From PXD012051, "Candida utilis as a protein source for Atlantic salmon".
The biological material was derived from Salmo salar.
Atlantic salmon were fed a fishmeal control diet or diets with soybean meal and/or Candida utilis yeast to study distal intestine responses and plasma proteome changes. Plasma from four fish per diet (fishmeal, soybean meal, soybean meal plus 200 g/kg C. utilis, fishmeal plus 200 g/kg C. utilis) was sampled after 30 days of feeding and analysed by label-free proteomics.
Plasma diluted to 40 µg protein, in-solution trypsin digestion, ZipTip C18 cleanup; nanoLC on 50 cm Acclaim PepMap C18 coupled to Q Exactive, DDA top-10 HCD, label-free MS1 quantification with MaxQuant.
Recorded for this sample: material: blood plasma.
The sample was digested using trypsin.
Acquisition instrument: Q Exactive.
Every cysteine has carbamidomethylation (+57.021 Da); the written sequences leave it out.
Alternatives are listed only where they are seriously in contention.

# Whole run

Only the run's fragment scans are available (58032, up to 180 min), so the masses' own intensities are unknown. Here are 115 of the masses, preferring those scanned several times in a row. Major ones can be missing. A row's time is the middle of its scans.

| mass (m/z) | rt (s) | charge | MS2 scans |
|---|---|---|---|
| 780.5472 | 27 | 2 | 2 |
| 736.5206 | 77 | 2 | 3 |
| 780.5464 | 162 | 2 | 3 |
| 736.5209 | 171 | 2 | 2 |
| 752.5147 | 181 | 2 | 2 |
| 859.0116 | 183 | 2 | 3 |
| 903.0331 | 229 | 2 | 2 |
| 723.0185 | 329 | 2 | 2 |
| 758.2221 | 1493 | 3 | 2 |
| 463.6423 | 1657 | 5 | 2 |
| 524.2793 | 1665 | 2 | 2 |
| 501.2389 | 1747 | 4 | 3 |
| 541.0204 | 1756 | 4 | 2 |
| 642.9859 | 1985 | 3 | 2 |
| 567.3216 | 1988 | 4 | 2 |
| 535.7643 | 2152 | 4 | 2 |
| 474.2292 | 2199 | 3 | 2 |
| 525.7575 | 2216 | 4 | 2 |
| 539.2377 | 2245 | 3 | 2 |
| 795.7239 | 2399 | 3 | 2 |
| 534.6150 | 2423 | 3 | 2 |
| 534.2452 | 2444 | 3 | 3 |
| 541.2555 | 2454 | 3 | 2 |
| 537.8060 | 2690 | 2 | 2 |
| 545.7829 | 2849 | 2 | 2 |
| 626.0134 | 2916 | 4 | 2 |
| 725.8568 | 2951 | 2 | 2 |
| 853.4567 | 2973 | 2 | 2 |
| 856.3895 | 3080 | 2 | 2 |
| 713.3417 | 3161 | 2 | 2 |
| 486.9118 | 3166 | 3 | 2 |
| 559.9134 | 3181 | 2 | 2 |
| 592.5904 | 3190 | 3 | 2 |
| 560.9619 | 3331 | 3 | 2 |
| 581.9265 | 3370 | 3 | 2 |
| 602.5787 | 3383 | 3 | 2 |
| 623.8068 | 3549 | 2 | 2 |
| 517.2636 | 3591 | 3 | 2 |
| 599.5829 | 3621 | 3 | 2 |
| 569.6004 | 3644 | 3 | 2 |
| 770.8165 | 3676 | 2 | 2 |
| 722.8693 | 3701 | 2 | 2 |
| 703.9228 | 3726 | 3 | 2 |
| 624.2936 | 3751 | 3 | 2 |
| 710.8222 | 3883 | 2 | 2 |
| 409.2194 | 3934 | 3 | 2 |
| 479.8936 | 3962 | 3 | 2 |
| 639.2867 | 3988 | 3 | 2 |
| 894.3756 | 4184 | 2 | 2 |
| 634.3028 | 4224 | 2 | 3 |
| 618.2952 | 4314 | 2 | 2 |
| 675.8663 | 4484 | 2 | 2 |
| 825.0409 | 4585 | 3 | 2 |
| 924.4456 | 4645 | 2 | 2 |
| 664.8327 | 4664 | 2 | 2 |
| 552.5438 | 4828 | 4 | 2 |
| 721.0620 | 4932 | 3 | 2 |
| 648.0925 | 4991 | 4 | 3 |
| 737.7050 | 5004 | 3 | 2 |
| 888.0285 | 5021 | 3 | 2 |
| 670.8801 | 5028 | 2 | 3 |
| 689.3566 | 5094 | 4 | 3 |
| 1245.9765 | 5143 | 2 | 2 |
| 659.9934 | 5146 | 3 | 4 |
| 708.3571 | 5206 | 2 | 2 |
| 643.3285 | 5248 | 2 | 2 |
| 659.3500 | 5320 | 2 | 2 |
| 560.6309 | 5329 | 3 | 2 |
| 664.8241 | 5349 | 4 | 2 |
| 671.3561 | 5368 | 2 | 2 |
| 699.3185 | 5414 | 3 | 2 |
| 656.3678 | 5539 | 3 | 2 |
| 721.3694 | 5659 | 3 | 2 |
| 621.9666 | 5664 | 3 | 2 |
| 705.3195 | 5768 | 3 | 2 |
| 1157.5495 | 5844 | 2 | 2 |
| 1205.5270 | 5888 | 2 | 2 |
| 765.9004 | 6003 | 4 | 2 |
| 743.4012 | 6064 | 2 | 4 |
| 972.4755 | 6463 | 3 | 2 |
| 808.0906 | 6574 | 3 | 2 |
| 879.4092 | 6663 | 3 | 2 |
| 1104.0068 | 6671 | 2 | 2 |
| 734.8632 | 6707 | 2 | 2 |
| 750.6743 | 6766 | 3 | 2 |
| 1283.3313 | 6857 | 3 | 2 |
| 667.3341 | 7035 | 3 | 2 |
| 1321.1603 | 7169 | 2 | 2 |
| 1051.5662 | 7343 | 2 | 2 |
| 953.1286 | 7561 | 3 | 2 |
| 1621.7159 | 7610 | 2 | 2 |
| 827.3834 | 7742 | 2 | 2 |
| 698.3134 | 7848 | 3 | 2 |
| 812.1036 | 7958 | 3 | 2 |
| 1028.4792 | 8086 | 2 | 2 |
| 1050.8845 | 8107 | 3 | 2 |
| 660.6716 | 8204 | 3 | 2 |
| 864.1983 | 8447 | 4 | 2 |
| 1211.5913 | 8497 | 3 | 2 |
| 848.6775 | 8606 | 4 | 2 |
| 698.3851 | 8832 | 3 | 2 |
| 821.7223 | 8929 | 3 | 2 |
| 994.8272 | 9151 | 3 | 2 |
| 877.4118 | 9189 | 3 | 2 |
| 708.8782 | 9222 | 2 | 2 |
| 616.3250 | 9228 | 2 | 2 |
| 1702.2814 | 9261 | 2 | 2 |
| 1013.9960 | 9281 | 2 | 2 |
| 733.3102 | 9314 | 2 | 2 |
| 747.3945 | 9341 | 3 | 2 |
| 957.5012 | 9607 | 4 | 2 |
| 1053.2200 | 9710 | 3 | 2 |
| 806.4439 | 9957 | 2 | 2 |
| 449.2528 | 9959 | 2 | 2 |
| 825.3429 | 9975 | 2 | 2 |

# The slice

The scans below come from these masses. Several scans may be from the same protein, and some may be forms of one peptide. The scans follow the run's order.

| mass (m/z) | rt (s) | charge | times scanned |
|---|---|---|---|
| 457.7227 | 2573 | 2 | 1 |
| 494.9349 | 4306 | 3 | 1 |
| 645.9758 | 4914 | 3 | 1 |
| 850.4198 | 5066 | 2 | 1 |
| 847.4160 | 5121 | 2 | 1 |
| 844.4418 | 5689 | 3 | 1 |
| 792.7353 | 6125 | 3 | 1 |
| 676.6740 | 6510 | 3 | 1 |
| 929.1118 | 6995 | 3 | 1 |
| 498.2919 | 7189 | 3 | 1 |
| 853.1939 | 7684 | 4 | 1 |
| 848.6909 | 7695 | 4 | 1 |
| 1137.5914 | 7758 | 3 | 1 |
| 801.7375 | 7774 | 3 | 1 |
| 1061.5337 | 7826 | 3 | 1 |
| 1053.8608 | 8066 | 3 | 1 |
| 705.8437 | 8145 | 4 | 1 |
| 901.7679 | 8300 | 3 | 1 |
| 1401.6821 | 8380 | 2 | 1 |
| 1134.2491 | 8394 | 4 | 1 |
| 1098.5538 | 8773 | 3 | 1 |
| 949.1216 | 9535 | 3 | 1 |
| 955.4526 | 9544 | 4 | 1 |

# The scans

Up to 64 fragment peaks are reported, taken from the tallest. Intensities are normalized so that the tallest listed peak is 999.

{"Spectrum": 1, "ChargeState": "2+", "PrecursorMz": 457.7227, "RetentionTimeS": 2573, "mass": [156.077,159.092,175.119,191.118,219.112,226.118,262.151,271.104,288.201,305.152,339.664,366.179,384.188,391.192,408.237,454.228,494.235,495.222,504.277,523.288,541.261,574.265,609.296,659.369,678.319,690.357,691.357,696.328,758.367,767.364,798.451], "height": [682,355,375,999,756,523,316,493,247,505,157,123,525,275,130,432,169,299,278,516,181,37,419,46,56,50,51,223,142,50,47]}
Peak identities: y1 (156.077) | a2 (191.118) | b2 (219.112) | PQ internal (226.118) | y2 (271.104) | y5(2+) (305.152) | y6-18(2+) (339.664) | y3-18 (366.179) | y3 (384.188) | PQLD internal (454.228) | y4-18 (494.235) | y4-17 (495.222) | y5 (609.296) | y6-18 (678.319) | y6 (696.328) | y7 (767.364)
Possible sequences:
1) FASPQLDH, probability 99%

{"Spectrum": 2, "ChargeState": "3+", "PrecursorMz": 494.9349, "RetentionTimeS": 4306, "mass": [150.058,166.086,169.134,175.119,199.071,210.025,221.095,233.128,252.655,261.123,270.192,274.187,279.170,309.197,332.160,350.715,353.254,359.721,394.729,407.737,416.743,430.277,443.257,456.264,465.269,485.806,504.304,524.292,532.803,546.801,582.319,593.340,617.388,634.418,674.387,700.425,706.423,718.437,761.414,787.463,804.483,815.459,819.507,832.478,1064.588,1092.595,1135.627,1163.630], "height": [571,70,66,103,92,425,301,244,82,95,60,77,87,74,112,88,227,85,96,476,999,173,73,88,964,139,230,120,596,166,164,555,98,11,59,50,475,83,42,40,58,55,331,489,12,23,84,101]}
Peak identities: y1 (150.058) | b3-18(2+) (175.119) | y2 (221.095) | PY-28 internal (233.128) | b4(2+) (252.655) | PY internal (261.123) | b2 (270.192) | b5(2+) (309.197) | PYA internal (332.160) | b6-18(2+) (350.715) | b6(2+) (359.721) | b7-18(2+) (407.737) | b7(2+) (416.743) | b8-18(2+) (456.264) | b8(2+) (465.269) | b4 (504.304) | b9(2+) (546.801) | b10(2+) (582.319) | b5 (617.388) | b6-18 (700.425) | b6 (718.437) | a7 (804.483) | b7-17 (815.459) | b7 (832.478) | b9 (1092.595) | b10 (1163.630)
Possible sequences:
1) RLPHLTNPYAVAM, probability 99%

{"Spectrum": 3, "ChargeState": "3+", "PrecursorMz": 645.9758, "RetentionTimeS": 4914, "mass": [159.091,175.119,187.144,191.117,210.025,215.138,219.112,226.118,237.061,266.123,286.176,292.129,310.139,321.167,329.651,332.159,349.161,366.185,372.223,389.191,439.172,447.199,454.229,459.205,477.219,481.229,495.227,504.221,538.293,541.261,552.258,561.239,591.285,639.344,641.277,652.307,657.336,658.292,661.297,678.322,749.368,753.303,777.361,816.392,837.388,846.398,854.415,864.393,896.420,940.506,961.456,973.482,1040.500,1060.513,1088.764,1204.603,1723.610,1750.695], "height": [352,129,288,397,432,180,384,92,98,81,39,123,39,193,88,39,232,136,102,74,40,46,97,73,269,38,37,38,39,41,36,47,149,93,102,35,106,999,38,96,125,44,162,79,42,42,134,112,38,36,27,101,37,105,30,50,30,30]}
Peak identities: immonium W (159.091) | a2 (191.117) | b2 (219.112) | y2-18 (292.129) | y2 (310.139) | y6(2+) (329.651) | PGGH internal (349.161) | DHW internal (439.172) | y3 (447.199) | PQLD internal (454.229) | PGGHQ internal (477.219) | y4 (504.221) | LDHW internal (552.258) | y5 (561.239) | PQLDH internal (591.285) | y6-17 (641.277) | y6 (658.292) | y8-17 (837.388) | y8 (854.415) | b8 (896.420) | y9 (1040.500)
Possible sequences:
1) FASPQLDHWPVPGGHQY, probability 99%

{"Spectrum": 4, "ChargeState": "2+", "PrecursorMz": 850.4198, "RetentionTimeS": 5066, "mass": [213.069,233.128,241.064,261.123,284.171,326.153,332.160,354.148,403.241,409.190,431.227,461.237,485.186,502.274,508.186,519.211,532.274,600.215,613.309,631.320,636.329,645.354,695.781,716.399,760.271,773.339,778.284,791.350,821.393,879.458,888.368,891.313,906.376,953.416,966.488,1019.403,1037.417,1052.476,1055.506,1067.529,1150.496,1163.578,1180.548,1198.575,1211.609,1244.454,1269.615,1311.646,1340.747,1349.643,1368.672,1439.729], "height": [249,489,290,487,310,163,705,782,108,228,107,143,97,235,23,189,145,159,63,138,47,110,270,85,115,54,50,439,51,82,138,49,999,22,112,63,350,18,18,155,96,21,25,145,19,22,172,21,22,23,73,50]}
Peak identities: a2 (233.128) | b2 (261.123) | b3 (332.160) | b4 (431.227) | y4 (461.237) | b5 (502.274) | y5 (532.274) | y6 (645.354) | y7 (716.399) | b8 (821.393) | y8 (879.458) | y9 (966.488) | b10 (1055.506) | y10 (1067.529) | y11-18 (1180.548) | y11 (1198.575) | y12 (1269.615) | y13 (1368.672) | y14 (1439.729)
Possible sequences:
1) PYAVAMTSYALANAEK, probability 99%

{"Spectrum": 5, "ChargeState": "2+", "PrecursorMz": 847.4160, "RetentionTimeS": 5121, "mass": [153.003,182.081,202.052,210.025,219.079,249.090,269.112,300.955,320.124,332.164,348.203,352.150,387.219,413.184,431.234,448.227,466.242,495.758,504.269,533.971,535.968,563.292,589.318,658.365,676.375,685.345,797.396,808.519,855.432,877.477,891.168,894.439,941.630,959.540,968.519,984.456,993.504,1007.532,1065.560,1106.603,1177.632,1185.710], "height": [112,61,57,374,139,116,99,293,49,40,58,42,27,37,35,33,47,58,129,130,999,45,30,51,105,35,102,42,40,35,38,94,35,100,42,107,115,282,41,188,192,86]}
Peak identities: y1 (182.081) | y2 (269.112) | AM[Oxidation]T internal (320.124) | b3 (348.203) | y3-18 (352.150) | b7(2+) (387.219) | HLTN internal (466.242) | b9-17(2+) (495.758) | b9(2+) (504.269) | PHLTN internal (563.292) | b11(2+) (589.318) | b6-18 (658.365) | b6 (676.375) | b9 (1007.532) | b10 (1106.603) | b11 (1177.632)
Possible sequences:
1) LPHLTNPYAVAM[Oxidation]TSY, probability 99%

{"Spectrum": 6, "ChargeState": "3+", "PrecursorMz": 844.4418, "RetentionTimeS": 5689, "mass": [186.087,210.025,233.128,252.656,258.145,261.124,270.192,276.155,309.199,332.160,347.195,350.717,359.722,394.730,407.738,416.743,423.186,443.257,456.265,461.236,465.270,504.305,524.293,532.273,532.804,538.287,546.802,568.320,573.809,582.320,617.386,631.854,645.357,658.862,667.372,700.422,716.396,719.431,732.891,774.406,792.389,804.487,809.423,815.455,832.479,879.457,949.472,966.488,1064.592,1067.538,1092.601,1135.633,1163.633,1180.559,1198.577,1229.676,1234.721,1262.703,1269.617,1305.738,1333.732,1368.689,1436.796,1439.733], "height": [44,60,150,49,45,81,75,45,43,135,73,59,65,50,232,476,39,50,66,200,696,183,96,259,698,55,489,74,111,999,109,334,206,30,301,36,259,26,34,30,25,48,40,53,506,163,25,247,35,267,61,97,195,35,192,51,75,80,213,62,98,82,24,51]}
Against scan 4, the neutral mass is about 831.48 Da heavier. Shared peaks include that scan's y7, y8, y9, y10, y11, y12, y13 and y14. Moved by the same mass: that scan's b2 to 1092.601 (b9 here), b3 to 1163.633 (b10 here), b4 to 1262.703 (b11 here), b5 to 1333.732 (b12 here).
Peak identities: AN internal (186.087) | PY-28 internal (233.128) | b4(2+) (252.656) | y2-18 (258.145) | PY internal (261.124) | b2 (270.192) | y2 (276.155) | b5(2+) (309.199) | PYA internal (332.160) | y3 (347.195) | b6-18(2+) (350.717) | b6(2+) (359.722) | b7-18(2+) (407.738) | b7(2+) (416.743) | TSYA internal (423.186) | b8-18(2+) (456.265) | y4 (461.236) | b8(2+) (465.270) | b4 (504.305) | y5 (532.273) | b9-17(2+) (538.287) | b9(2+) (546.802) | b10-17(2+) (573.809) | b10(2+) (582.320) | b5 (617.386) | b11(2+) (631.854) | y6 (645.357) | b12-17(2+) (658.862) | b12(2+) (667.372) | b6-18 (700.422) | y7 (716.396) | b13(2+) (732.891) | b14-18(2+) (774.406) | a7 (804.487) | b7-17 (815.455) | b7 (832.479) | y8 (879.457) | y9-17 (949.472) | y9 (966.488) | y10 (1067.538) | b9 (1092.601) | a10 (1135.633) | b10 (1163.633) | y11-18 (1180.559) | y11 (1198.577) | b11 (1262.703) | y12 (1269.617) | a12 (1305.738) | b12 (1333.732) | y13 (1368.689) | y14 (1439.733)
Possible sequences:
1) RLPHLTNPYAVAMTSYALANAEK, probability 99%

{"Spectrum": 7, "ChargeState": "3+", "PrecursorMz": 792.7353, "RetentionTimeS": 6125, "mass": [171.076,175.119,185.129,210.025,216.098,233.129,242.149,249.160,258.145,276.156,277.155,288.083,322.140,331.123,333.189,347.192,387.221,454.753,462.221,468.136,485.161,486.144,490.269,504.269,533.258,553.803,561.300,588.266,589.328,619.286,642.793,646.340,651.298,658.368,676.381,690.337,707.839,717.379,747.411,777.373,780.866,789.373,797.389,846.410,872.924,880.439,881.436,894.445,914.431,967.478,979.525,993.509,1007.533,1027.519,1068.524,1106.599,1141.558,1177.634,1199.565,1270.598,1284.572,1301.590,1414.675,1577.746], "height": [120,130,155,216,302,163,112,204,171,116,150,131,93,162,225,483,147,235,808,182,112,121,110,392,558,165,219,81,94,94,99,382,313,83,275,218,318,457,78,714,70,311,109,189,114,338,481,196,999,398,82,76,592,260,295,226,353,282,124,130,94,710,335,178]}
Relative to scan 5, this peptide measures about 682.37 Da heavier. The peaks in common include that scan's b6, b7(2+), b9, b9(2+), b10, b11 and b11(2+).
Peak identities: AL internal (185.129) | TN internal (216.098) | AVA internal (242.149) | y2-18 (258.145) | y2 (276.156) | SYA internal (322.140) | y3 (347.192) | b7(2+) (387.221) | y4 (462.221) | b9(2+) (504.269) | y5 (533.258) | b10(2+) (553.803) | b11(2+) (589.328) | y6 (646.340) | b6-18 (658.368) | b6 (676.381) | y7 (717.379) | y8 (880.439) | y9 (967.478) | b9 (1007.533) | y10 (1068.524) | b10 (1106.599) | b11 (1177.634) | y11 (1199.565) | y12 (1270.598)
Possible sequences:
1) LPHLTNPYAVAMTSYALAN[Deamidated]AEK, probability 99%

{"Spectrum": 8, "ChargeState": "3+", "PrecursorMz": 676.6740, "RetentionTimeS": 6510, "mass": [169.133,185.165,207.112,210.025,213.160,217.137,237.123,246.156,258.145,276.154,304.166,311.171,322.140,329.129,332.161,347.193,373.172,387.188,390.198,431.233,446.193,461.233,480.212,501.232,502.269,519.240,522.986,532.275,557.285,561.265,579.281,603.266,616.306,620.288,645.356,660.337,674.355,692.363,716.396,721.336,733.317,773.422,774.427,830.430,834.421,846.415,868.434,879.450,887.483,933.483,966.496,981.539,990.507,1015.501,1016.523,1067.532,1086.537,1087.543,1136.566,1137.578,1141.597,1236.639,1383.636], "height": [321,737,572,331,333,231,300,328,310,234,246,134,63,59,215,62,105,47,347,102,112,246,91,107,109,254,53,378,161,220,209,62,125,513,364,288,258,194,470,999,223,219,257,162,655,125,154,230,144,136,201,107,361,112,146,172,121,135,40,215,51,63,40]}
Compared with scan 4, the neutral mass is about 328.18 Da heavier. Recurring here: scan 4's y4, y5, y6, y7, y8, y9 and y10. Moved by the same mass: scan 4's b3 to 660.337 (b6 here).
Peak identities: y2-18 (258.145) | y2 (276.154) | b3-18 (311.171) | SYA internal (322.140) | PYA internal (332.161) | y3 (347.193) | y8-18(2+) (431.233) | y4 (461.233) | PYAVA internal (502.269) | y5 (532.275) | y6 (645.356) | b6 (660.337) | y7 (716.396) | b8 (830.430) | y8 (879.450) | y9 (966.496) | y10 (1067.532) | b13 (1383.636)
Possible sequences:
1) LTNPYAVAMTSYALANAEK, probability 99%

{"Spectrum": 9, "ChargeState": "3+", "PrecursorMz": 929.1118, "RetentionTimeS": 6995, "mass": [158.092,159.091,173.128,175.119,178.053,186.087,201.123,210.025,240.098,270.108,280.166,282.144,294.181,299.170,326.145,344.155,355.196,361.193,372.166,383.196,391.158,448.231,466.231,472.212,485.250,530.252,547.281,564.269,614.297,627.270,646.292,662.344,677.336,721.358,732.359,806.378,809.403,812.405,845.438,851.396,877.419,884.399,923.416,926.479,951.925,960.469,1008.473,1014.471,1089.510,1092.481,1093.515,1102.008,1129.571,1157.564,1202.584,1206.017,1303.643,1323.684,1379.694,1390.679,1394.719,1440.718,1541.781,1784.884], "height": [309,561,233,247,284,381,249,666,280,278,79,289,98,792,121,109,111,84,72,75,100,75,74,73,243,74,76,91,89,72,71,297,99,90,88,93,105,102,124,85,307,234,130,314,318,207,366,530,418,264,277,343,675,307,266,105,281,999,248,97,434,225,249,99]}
Peak identities: y1-17 (158.092) | y1 (175.119) | PDG internal (270.108) | b3-18 (326.145) | b3 (344.155) | FNE internal (391.158) | b4 (472.212) | y12(2+) (662.344) | y6 (677.336) | y7 (806.378) | y8 (877.419) | y9 (1014.471) | y21(2+) (1157.564) | y12 (1323.684) | y13 (1394.719) | y14 (1541.781) | y16 (1784.884)
Possible sequences:
1) NTQQPDGIFNEFAPVIHAEMTGNVR, probability 90%

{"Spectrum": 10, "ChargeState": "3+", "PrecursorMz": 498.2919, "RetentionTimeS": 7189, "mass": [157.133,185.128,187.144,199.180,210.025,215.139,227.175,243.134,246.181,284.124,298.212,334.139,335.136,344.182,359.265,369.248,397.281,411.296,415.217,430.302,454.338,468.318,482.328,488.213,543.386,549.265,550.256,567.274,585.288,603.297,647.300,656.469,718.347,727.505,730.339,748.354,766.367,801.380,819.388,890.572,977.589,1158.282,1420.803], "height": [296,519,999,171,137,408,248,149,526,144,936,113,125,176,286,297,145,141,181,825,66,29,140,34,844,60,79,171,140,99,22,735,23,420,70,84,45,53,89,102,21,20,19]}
Peak identities: AL-28 internal (157.133) | AL internal (185.128) | a2 (187.144) | LL-28 internal (199.180) | b2 (215.139) | LL internal (227.175) | LE internal (243.134) | y2 (246.181) | ALL internal (298.212) | b3 (344.182) | y3 (359.265) | ALLA internal (369.248) | LALV internal (397.281) | LLAL internal (411.296) | b4 (415.217) | y4 (430.302) | y5 (543.386) | b6-18 (585.288) | b6 (603.297) | y6 (656.469) | y7 (727.505) | b7-18 (748.354) | b7 (766.367) | b8-18 (819.388) | y8 (890.572)
Possible sequences:
1) TLEATSYALLALVK, probability 99%

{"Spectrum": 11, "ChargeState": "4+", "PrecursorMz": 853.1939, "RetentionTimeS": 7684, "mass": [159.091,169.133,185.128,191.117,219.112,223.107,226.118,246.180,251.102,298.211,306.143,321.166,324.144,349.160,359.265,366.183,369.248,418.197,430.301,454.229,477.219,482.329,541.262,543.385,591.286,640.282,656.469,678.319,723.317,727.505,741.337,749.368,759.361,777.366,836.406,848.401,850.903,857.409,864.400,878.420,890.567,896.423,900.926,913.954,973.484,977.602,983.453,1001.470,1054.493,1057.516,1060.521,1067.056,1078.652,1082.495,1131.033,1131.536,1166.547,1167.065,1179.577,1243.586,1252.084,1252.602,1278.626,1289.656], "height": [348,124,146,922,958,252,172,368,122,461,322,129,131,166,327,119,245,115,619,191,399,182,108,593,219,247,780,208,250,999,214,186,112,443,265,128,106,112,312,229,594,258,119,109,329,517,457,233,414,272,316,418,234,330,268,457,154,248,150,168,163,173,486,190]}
Against scan 10, the neutral mass is about 1916.89 Da heavier. The peaks in common include scan 10's y2, y3, y4, y5, y6, y7 and y8.
Peak identities: immonium W (159.091) | AL internal (185.128) | a2 (191.117) | b2 (219.112) | SY-28 internal (223.107) | PQ internal (226.118) | y2 (246.180) | SY internal (251.102) | ALL internal (298.211) | b3 (306.143) | HW internal (324.144) | PGGH internal (349.160) | y3 (359.265) | ALLA internal (369.248) | y4 (430.301) | PQLD internal (454.229) | PGGHQ internal (477.219) | y5 (543.385) | PQLDH internal (591.286) | PGGHQY internal (640.282) | y6 (656.469) | y7 (727.505) | b7 (759.361) | PQLDHW internal (777.366) | b8-18 (878.420) | y8 (890.567) | b8 (896.423) | y9 (977.602) | b18-17(2+) (1001.470) | b19-18(2+) (1057.516) | y10 (1078.652) | b9 (1082.495) | b20(2+) (1131.033) | b20(2+) iso1 (1131.536) | b21(2+) (1166.547) | b23-17(2+) (1252.084) | b11 (1278.626)
Possible sequences:
1) FASPQLDHWPVPGGHQYTLEATSYALLALVK, probability 99%

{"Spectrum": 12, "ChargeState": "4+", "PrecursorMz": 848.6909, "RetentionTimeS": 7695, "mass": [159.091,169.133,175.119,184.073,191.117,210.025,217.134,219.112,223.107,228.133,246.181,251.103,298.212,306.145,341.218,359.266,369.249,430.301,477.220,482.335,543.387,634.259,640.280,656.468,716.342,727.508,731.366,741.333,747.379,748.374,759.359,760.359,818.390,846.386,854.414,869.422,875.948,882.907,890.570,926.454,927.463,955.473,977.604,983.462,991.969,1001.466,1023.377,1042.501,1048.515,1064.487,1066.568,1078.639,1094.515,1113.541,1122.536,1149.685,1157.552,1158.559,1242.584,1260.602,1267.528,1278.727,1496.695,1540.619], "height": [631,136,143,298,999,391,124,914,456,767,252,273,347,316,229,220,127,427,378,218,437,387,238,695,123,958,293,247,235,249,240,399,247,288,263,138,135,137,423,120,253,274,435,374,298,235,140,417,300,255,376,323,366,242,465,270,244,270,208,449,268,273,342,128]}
Against scan 11, the neutral mass is about 18.01 Da lighter. The peaks in common include scan 11's y3, y4, y5, y6, y7, y8, y9 and y10. Shifted by that mass, divided by the ion's charge: that scan's b9 to 1064.487, b11 to 1260.602, b21(2+) to 1157.552.
Peak identities: immonium W (159.091) | a2 (191.117) | b2 (219.112) | SY-28 internal (223.107) | y2 (246.181) | SY internal (251.103) | ALL internal (298.212) | b3 (306.145) | y3 (359.266) | ALLA internal (369.249) | y4 (430.301) | PGGHQ internal (477.220) | y5 (543.387) | PGGHQY internal (640.280) | y6 (656.468) | y7 (727.508) | PQLD[Dehydrated]HW internal (759.359) | y8 (890.570) | y9 (977.604) | b18-18(2+) (991.969) | b19-18(2+) (1048.515) | b9 (1064.487) | y20(2+) (1066.568) | y10 (1078.639) | y11 (1149.685) | b21(2+) (1157.552) | b11-18 (1242.584) | b11 (1260.602) | y12 (1278.727)
Possible sequences:
1) FASPQLD[Dehydrated]HWPVPGGHQYTLEATSYALLALVK, probability 75%
2) other, probability 25%

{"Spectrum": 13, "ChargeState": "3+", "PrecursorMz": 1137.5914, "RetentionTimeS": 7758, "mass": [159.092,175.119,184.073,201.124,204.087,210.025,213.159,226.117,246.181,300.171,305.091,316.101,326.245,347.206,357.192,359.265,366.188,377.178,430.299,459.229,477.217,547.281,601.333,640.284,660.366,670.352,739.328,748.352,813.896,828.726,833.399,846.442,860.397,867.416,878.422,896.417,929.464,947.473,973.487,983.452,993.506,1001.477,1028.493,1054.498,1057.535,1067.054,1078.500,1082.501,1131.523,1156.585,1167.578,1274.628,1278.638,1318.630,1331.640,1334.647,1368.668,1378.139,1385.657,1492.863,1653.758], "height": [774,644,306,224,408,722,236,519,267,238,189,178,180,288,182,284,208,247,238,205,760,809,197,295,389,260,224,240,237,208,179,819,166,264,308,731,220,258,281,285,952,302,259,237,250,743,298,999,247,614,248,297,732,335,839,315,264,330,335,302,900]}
Compared with scan 11, the neutral mass is about 1.01 Da heavier. Shared peaks include scan 11's b8, b9, b11, y2, y3 and y4. Moved by the same mass, divided by the ion's charge: that scan's b20(2+) to 1131.523.
Peak identities: immonium W (159.092) | y2 (246.181) | y3 (359.265) | y4 (430.299) | b15(2+) (813.896) | b16(2+) (878.422) | b8 (896.417) | b18-18(2+) (1001.477) | y20(2+) (1067.054) | b9 (1082.501) | b20(2+) (1131.523) | b11 (1278.638) | b25(2+) (1378.139) | y14 (1492.863)
Possible sequences:
1) FASPQLDHWPVPGGHQ[Deamidated]YTLEATSYALLALVK, probability 85%
2) FASPQLDHWPVPGGHQYTLEATSYALLALVK at M+1, probability 5%
The 1 Da shift has two readings: isotope or deamidation.

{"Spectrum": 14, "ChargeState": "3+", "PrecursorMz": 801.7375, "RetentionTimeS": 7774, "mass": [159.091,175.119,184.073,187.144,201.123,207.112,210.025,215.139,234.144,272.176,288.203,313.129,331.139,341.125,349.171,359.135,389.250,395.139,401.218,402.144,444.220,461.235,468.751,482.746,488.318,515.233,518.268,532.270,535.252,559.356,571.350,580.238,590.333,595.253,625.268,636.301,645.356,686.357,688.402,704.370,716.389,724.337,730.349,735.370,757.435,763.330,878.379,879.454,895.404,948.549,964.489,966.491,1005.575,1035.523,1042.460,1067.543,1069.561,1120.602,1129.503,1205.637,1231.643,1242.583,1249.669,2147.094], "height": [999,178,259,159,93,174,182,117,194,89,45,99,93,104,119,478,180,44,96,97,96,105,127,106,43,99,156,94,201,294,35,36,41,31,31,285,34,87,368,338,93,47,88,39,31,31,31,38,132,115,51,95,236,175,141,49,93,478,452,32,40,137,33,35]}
Relative to scan 6, the neutral mass is about 128.11 Da lighter. The peaks in common include scan 6's y4, y5, y6, y7, y8, y9 and y10. Moved by the same mass, divided by the ion's charge: that scan's b7 to 704.370 (b6 here), b8(2+) to 401.218 (b7(2+) here), b9 to 964.489 (b8 here), b9(2+) to 482.746 (b8(2+) here), b10 to 1035.523 (b9 here).
Peak identities: b7(2+) (401.218) | y4 (461.235) | b8(2+) (482.746) | b9(2+) (518.268) | y5 (532.270) | b5 (590.333) | y6 (645.356) | b6-18 (686.357) | b6 (704.370) | y7 (716.389) | y8 (879.454) | b8 (964.489) | y9 (966.491) | b9 (1035.523) | y10 (1067.543) | b11 (1205.637) | y20-18 (2147.094)
Possible sequences:
1) [Formyl]-LPHLTNPYAVAMTSYALANAEK, probability 80%
2) other, probability 20%

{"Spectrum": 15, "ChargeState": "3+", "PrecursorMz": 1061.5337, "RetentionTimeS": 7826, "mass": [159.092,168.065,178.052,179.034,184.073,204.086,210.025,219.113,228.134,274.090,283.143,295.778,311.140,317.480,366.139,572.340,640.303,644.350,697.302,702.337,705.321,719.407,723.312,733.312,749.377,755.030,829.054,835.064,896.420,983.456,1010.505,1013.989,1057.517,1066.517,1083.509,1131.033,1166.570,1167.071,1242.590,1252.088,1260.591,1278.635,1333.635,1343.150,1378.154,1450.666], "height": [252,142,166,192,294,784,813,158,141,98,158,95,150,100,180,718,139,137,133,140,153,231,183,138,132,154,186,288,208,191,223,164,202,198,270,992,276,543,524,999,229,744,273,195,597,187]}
Relative to scan 11, the neutral mass is about 227.17 Da lighter. The peaks in common include that scan's b2, b8, b11, b20(2+) and b21(2+).
Peak identities: immonium W (159.092) | b2 (219.113) | b6 (644.350) | b8 (896.420) | b19-18(2+) (1057.517) | b19(2+) (1066.517) | b20(2+) (1131.033) | b21(2+) (1166.570) | b21(2+) iso1 (1167.071) | b23-17(2+) (1252.088) | b23(2+) (1260.591) | b11 (1278.635) | b24-17(2+) (1333.635)
Possible sequences:
1) FASPQLDHWPVPGGHQYTLEATSYALLAL, probability 85%
2) other, probability 15%

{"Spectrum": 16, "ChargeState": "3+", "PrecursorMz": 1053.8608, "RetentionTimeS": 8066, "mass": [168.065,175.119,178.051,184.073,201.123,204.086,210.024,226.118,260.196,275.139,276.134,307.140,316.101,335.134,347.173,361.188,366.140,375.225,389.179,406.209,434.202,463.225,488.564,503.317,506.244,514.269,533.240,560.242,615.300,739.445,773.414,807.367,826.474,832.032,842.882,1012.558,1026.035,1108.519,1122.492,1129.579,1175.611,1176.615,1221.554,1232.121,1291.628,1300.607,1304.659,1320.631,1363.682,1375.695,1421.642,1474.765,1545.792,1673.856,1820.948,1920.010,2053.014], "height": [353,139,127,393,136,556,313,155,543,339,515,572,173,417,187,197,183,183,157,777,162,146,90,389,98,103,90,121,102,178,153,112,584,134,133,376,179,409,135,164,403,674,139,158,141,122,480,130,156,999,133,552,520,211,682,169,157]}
Peak identities: y2 (260.196) | FQ internal (276.134) | GGGY internal (335.134) | FQA internal (347.173) | y3 (375.225) | a5 (406.209) | b5 (434.202) | y4 (503.317) | MVFQ internal (506.244) | b7-18 (560.242) | y6 (739.445) | y13(2+) (773.414) | b9 (807.367) | y7 (826.474) | y8 (1012.558) | y17(2+) (1026.035) | b12 (1108.519) | y9 (1175.611) | y20(2+) (1176.615) | b13-18 (1221.554) | y21-17(2+) (1232.121) | y10 (1304.659) | b14-18 (1320.631) | y11 (1375.695) | y12 (1474.765) | y13 (1545.792) | y14 (1673.856) | y15 (1820.948) | y16 (1920.010)
Possible sequences:
1) VGGGYGSTQSTIMVFQAVAEYWSHVKDLK at M+1, probability 98%

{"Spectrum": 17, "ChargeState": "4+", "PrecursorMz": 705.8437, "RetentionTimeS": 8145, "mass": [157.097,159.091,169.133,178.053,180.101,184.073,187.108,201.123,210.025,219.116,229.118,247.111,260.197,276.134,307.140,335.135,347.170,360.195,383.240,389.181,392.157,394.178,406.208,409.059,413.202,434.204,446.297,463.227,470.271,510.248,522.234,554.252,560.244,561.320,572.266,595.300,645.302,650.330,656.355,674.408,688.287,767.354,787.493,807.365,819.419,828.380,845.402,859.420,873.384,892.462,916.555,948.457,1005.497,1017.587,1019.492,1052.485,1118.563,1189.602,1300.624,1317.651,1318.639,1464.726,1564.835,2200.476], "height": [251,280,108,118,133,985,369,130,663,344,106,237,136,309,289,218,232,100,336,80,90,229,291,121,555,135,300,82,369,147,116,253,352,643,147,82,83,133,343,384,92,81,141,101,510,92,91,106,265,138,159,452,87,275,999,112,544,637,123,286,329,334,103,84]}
Peak identities: b2 (157.097) | immonium W (159.091) | GGGY internal (335.135) | FQA internal (347.170) | IM[Oxidation]V internal (360.195) | y3 (383.240) | M[Oxidation]VF internal (394.178) | a5 (406.208) | b5 (434.204) | y4 (470.271) | y8(2+) (510.248) | M[Oxidation]VFQ internal (522.234) | b7-18 (560.244) | y10(2+) (595.300) | y11-18(2+) (650.330) | y5 (656.355) | b9 (807.365) | y6 (819.419) | y7 (948.457) | y8 (1019.492) | y9 (1118.563) | y10 (1189.602) | y11-17 (1300.624) | y11 (1317.651) | y12 (1464.726)
Possible sequences:
1) VGGGYGSTQSTIM[Oxidation]VFQAVAEYWSHVK at M+2, probability 98%

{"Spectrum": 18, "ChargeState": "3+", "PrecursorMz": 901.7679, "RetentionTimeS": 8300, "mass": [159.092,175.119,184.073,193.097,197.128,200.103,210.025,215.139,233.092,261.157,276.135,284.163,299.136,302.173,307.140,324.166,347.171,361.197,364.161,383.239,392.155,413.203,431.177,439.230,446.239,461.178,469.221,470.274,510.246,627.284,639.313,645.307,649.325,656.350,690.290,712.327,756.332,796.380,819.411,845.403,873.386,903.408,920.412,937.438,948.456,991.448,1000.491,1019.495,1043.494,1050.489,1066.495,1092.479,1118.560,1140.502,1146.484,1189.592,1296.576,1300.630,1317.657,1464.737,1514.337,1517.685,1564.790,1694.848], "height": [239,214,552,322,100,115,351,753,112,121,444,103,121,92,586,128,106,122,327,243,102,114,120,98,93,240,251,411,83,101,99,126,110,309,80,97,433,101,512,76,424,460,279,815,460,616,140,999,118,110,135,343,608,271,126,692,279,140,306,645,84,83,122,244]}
Peak identities: immonium W (159.092) | TI-18 internal (197.128) | QA internal (200.103) | TI internal (215.139) | FQ internal (276.135) | STI-18 internal (284.163) | STI internal (302.173) | SHV internal (324.166) | FQA internal (347.171) | a5 (364.161) | y3 (383.239) | b5 (392.155) | VFQA internal (446.239) | b6-18 (461.178) | y4 (470.274) | y8(2+) (510.246) | y5 (656.350) | b8-18 (690.290) | y6 (819.411) | y7 (948.456) | b11-18 (991.448) | y8 (1019.495) | y9 (1118.560) | b12 (1140.502) | y10 (1189.592) | y11-17 (1300.630) | y11 (1317.657) | y12 (1464.737) | y14 (1694.848)
Possible sequences:
1) GGGYGSTQSTIMVFQAVAEYWSHVK, probability 99%

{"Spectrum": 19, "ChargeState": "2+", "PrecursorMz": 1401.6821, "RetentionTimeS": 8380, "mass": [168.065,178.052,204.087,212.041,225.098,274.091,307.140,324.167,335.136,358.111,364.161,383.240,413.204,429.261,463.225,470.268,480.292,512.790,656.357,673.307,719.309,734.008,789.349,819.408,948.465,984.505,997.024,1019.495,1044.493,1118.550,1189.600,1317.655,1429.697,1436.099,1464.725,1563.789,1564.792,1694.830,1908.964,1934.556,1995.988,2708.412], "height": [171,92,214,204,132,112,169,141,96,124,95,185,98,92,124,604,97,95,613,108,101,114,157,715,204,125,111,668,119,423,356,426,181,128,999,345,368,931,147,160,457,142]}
Compared with scan 18, the neutral mass is about 99.07 Da heavier. The peaks in common include scan 18's y6, y7, y8, y9, y10, y11, y12 and y14.
Peak identities: SH internal (225.098) | SHV internal (324.167) | GGGY internal (335.136) | y3 (383.240) | y4 (470.268) | y5 (656.357) | b9-18 (789.349) | y6 (819.408) | y7 (948.465) | y8 (1019.495) | y9 (1118.550) | y10 (1189.600) | y11 (1317.655) | y12 (1464.725) | y13 (1563.789) | y13 iso1 (1564.792) | y14 (1694.830) | y16 (1908.964) | y17 (1995.988)
Possible sequences:
1) VGGGYGSTQSTIMVFQAVAEYWSHVK, probability 99%

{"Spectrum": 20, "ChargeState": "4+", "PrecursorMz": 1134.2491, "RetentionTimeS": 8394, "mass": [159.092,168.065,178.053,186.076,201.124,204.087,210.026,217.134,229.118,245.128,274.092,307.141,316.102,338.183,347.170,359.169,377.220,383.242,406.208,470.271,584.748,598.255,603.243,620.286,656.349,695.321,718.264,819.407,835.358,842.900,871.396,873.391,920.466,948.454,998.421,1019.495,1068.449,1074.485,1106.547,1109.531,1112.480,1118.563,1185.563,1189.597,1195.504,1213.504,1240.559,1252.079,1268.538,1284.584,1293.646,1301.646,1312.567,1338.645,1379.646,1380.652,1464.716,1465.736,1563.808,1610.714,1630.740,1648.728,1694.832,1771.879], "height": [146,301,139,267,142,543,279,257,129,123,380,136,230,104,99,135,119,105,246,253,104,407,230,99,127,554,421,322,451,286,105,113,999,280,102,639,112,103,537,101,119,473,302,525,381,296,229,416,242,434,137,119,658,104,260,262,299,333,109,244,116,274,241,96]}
Peak identities: immonium W (159.092) | HexNAc-2H2O (168.065) | HexNAc-H2O (186.076) | HexNAc (204.087) | NeuAc-H2O (274.092) | FQA internal (347.170) | y3 (383.242) | y4 (470.271) | y5 (656.349) | y6 (819.407) | y7 (948.454) | y8 (1019.495) | y9 (1118.563) | y10 (1189.597) | y12 (1464.716) | Y0(2+) (1465.736) | y13 (1563.808) | y14 (1694.832)
Possible sequences:
1) KVGGGYGSTQSTIMVFQAVAEYWSHVK and O-linked sugar of composition HexNAc2Hex2NeuAc3 (+1603.551 Da), position not fixed by the fragments, probability 90%

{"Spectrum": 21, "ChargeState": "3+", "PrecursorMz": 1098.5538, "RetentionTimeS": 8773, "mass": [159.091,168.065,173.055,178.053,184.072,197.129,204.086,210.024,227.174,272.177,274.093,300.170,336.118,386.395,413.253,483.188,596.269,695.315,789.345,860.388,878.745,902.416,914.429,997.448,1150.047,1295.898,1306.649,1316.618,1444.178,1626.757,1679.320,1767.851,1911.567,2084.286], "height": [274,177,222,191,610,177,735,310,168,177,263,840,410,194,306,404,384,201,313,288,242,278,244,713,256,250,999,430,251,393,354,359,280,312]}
Peak identities: immonium W (159.091) | a2 (272.177) | b2 (300.170) | b3 (413.253) | y7 (789.345) | y8 (860.388) | y9 (997.448) | y12 (1306.649) | y16 (1767.851)
Possible sequences:
1) WLILNTQQPDGIFNEFAPVIHAEMTGN[Ammonia-loss]VR, probability 35%
2) other, probability 65%

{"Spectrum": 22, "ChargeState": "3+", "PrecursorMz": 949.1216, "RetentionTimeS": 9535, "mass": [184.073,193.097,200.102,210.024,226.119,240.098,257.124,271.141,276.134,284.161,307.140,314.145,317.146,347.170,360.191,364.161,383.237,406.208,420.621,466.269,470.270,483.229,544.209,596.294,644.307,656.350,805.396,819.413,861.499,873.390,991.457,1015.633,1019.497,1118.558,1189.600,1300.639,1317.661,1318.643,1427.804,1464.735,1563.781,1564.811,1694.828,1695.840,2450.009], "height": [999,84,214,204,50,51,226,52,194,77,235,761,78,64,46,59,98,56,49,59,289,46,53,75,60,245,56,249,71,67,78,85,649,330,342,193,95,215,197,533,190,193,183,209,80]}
Relative to scan 19, the neutral mass is about 42.99 Da heavier. Shared peaks include that scan's y6, y8, y9, y10, y11, y12, y13 and y14.
Peak identities: b2 (200.102) | b3 (257.124) | FQ internal (276.134) | b4 (314.145) | STQ internal (317.146) | FQA internal (347.170) | y3 (383.237) | y4 (470.270) | y5 (656.350) | y6 (819.413) | y8 (1019.497) | y9 (1118.558) | y10 (1189.600) | y11-17 (1300.639) | y11 (1317.661) | y12 (1464.735) | y13 (1563.781) | y14 (1694.828) | y14 iso1 (1695.840)
Possible sequences:
1) [Carbamyl]-VGGGYGSTQSTIMVFQAVAEYWSHVK, probability 90%

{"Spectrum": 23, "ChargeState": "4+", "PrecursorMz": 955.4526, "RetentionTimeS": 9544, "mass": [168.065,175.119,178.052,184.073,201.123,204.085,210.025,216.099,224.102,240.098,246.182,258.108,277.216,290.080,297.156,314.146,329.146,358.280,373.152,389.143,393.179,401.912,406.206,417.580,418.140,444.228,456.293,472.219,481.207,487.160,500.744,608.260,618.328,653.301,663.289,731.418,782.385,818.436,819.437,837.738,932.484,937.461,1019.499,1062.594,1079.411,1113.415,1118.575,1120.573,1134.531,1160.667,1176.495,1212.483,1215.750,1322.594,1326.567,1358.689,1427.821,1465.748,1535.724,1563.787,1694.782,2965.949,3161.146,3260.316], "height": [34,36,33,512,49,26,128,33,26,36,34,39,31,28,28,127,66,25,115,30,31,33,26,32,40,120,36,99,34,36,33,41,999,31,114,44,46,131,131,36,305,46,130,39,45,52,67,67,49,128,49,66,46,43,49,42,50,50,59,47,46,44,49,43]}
Peak identities: y2 (246.182) | QEA internal (329.146) | PGSM internal (373.152) | CEQ internal (418.140) | IAMQ internal (444.228) | PGSMV internal (472.219) | y6 (618.328) | y7 (731.418) | y8 (818.436) | y8 iso1 (819.437) | y9 (932.484) | b11 (1113.415) | y11 (1118.575) | b12 (1212.483) | y13-17 (1358.689) | y14 (1535.724)
Possible sequences:
1) GSDNDASM[Oxidation]TAFVLIAMQEASLLCEQSVNSLPGSMVK at M+2, probability 90%

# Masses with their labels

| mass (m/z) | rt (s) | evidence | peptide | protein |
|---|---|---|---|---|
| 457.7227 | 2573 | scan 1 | FASPQLDH | Complement C3 (A0A1S3QRL5) |
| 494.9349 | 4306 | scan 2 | RLPHLTNPYAVAM | Complement C3 (A0A1S3QRL5) |
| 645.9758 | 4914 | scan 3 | FASPQLDHWPVPGGHQY | Complement C3 (A0A1S3QRL5) |
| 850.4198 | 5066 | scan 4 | PYAVAMTSYALANAEK | Complement C3 (A0A1S3QRL5) |
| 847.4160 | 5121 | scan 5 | LPHLTNPYAVAM[Oxidation]TSY | Complement C3 (A0A1S3QRL5) |
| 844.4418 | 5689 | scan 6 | RLPHLTNPYAVAMTSYALANAEK | Complement C3 (A0A1S3QRL5) |
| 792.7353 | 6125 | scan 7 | LPHLTNPYAVAMTSYALAN[Deamidated]AEK | Complement C3 (A0A1S3QRL5) |
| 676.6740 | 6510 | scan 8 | LTNPYAVAMTSYALANAEK | Complement C3 (A0A1S3QRL5) |
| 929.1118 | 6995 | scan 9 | NTQQPDGIFNEFAPVIHAEMTGNVR | Complement C3 (A0A1S3QRL5) |
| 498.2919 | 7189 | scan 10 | TLEATSYALLALVK | Complement C3 (A0A1S3QRL5) |
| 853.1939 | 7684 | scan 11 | FASPQLDHWPVPGGHQYTLEATSYALLALVK | Complement C3 (A0A1S3QRL5) |
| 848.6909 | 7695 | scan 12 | FASPQLD[Dehydrated]HWPVPGGHQYTLEATSYALLALVK (uncertain) | Complement C3 (A0A1S3QRL5), if the peptide is right |
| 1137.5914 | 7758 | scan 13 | FASPQLDHWPVPGGHQ[Deamidated]YTLEATSYALLALVK | Complement C3 (A0A1S3QRL5) |
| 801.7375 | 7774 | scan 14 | [Formyl]-LPHLTNPYAVAMTSYALANAEK (uncertain) | Complement C3 (A0A1S3QRL5), if the peptide is right |
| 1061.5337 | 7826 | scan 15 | FASPQLDHWPVPGGHQYTLEATSYALLAL | Complement C3 (A0A1S3QRL5) |
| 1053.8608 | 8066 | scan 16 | VGGGYGSTQSTIMVFQAVAEYWSHVKDLK at M+1 | Complement C3 (A0A1S3QRL5) |
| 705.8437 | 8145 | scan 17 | VGGGYGSTQSTIM[Oxidation]VFQAVAEYWSHVK at M+2 | Complement C3 (A0A1S3QRL5) |
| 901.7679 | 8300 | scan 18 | GGGYGSTQSTIMVFQAVAEYWSHVK | Complement C3 (A0A1S3QRL5) |
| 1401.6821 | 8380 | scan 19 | VGGGYGSTQSTIMVFQAVAEYWSHVK | Complement C3 (A0A1S3QRL5) |
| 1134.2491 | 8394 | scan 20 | KVGGGYGSTQSTIMVFQAVAEYWSHVK with O-linked sugar of composition HexNAc2Hex2NeuAc3 (+1603.551 Da) (unlocalised) | Complement C3 (A0A1S3QRL5) |
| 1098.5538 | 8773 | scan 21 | WLILNTQQPDGIFNEFAPVIHAEMTGN[Ammonia-loss]VR (only a guess) | Complement C3 (A0A1S3QRL5), if the peptide is right |
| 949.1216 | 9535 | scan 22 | [Carbamyl]-VGGGYGSTQSTIMVFQAVAEYWSHVK | Complement C3 (A0A1S3QRL5) |
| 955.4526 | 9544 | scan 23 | GSDNDASM[Oxidation]TAFVLIAMQEASLLCEQSVNSLPGSMVK at M+2 | Complement C3 (A0A1S3QRL5) |

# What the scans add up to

- Scans 1, 2, 3, 4, 5, 6, 7, 8, 9, 10, 11, 13, 15, 16, 17, 18, 19, 20, 22 and 23: 17 peptides of Complement C3 (LOC106595495, A0A1S3QRL5). These scans cover residues 1112-1172, 1180-1202, 1211-1241 and 1260-1289 of its 1664 residues. Scans 12, 14 and 21 may belong here too.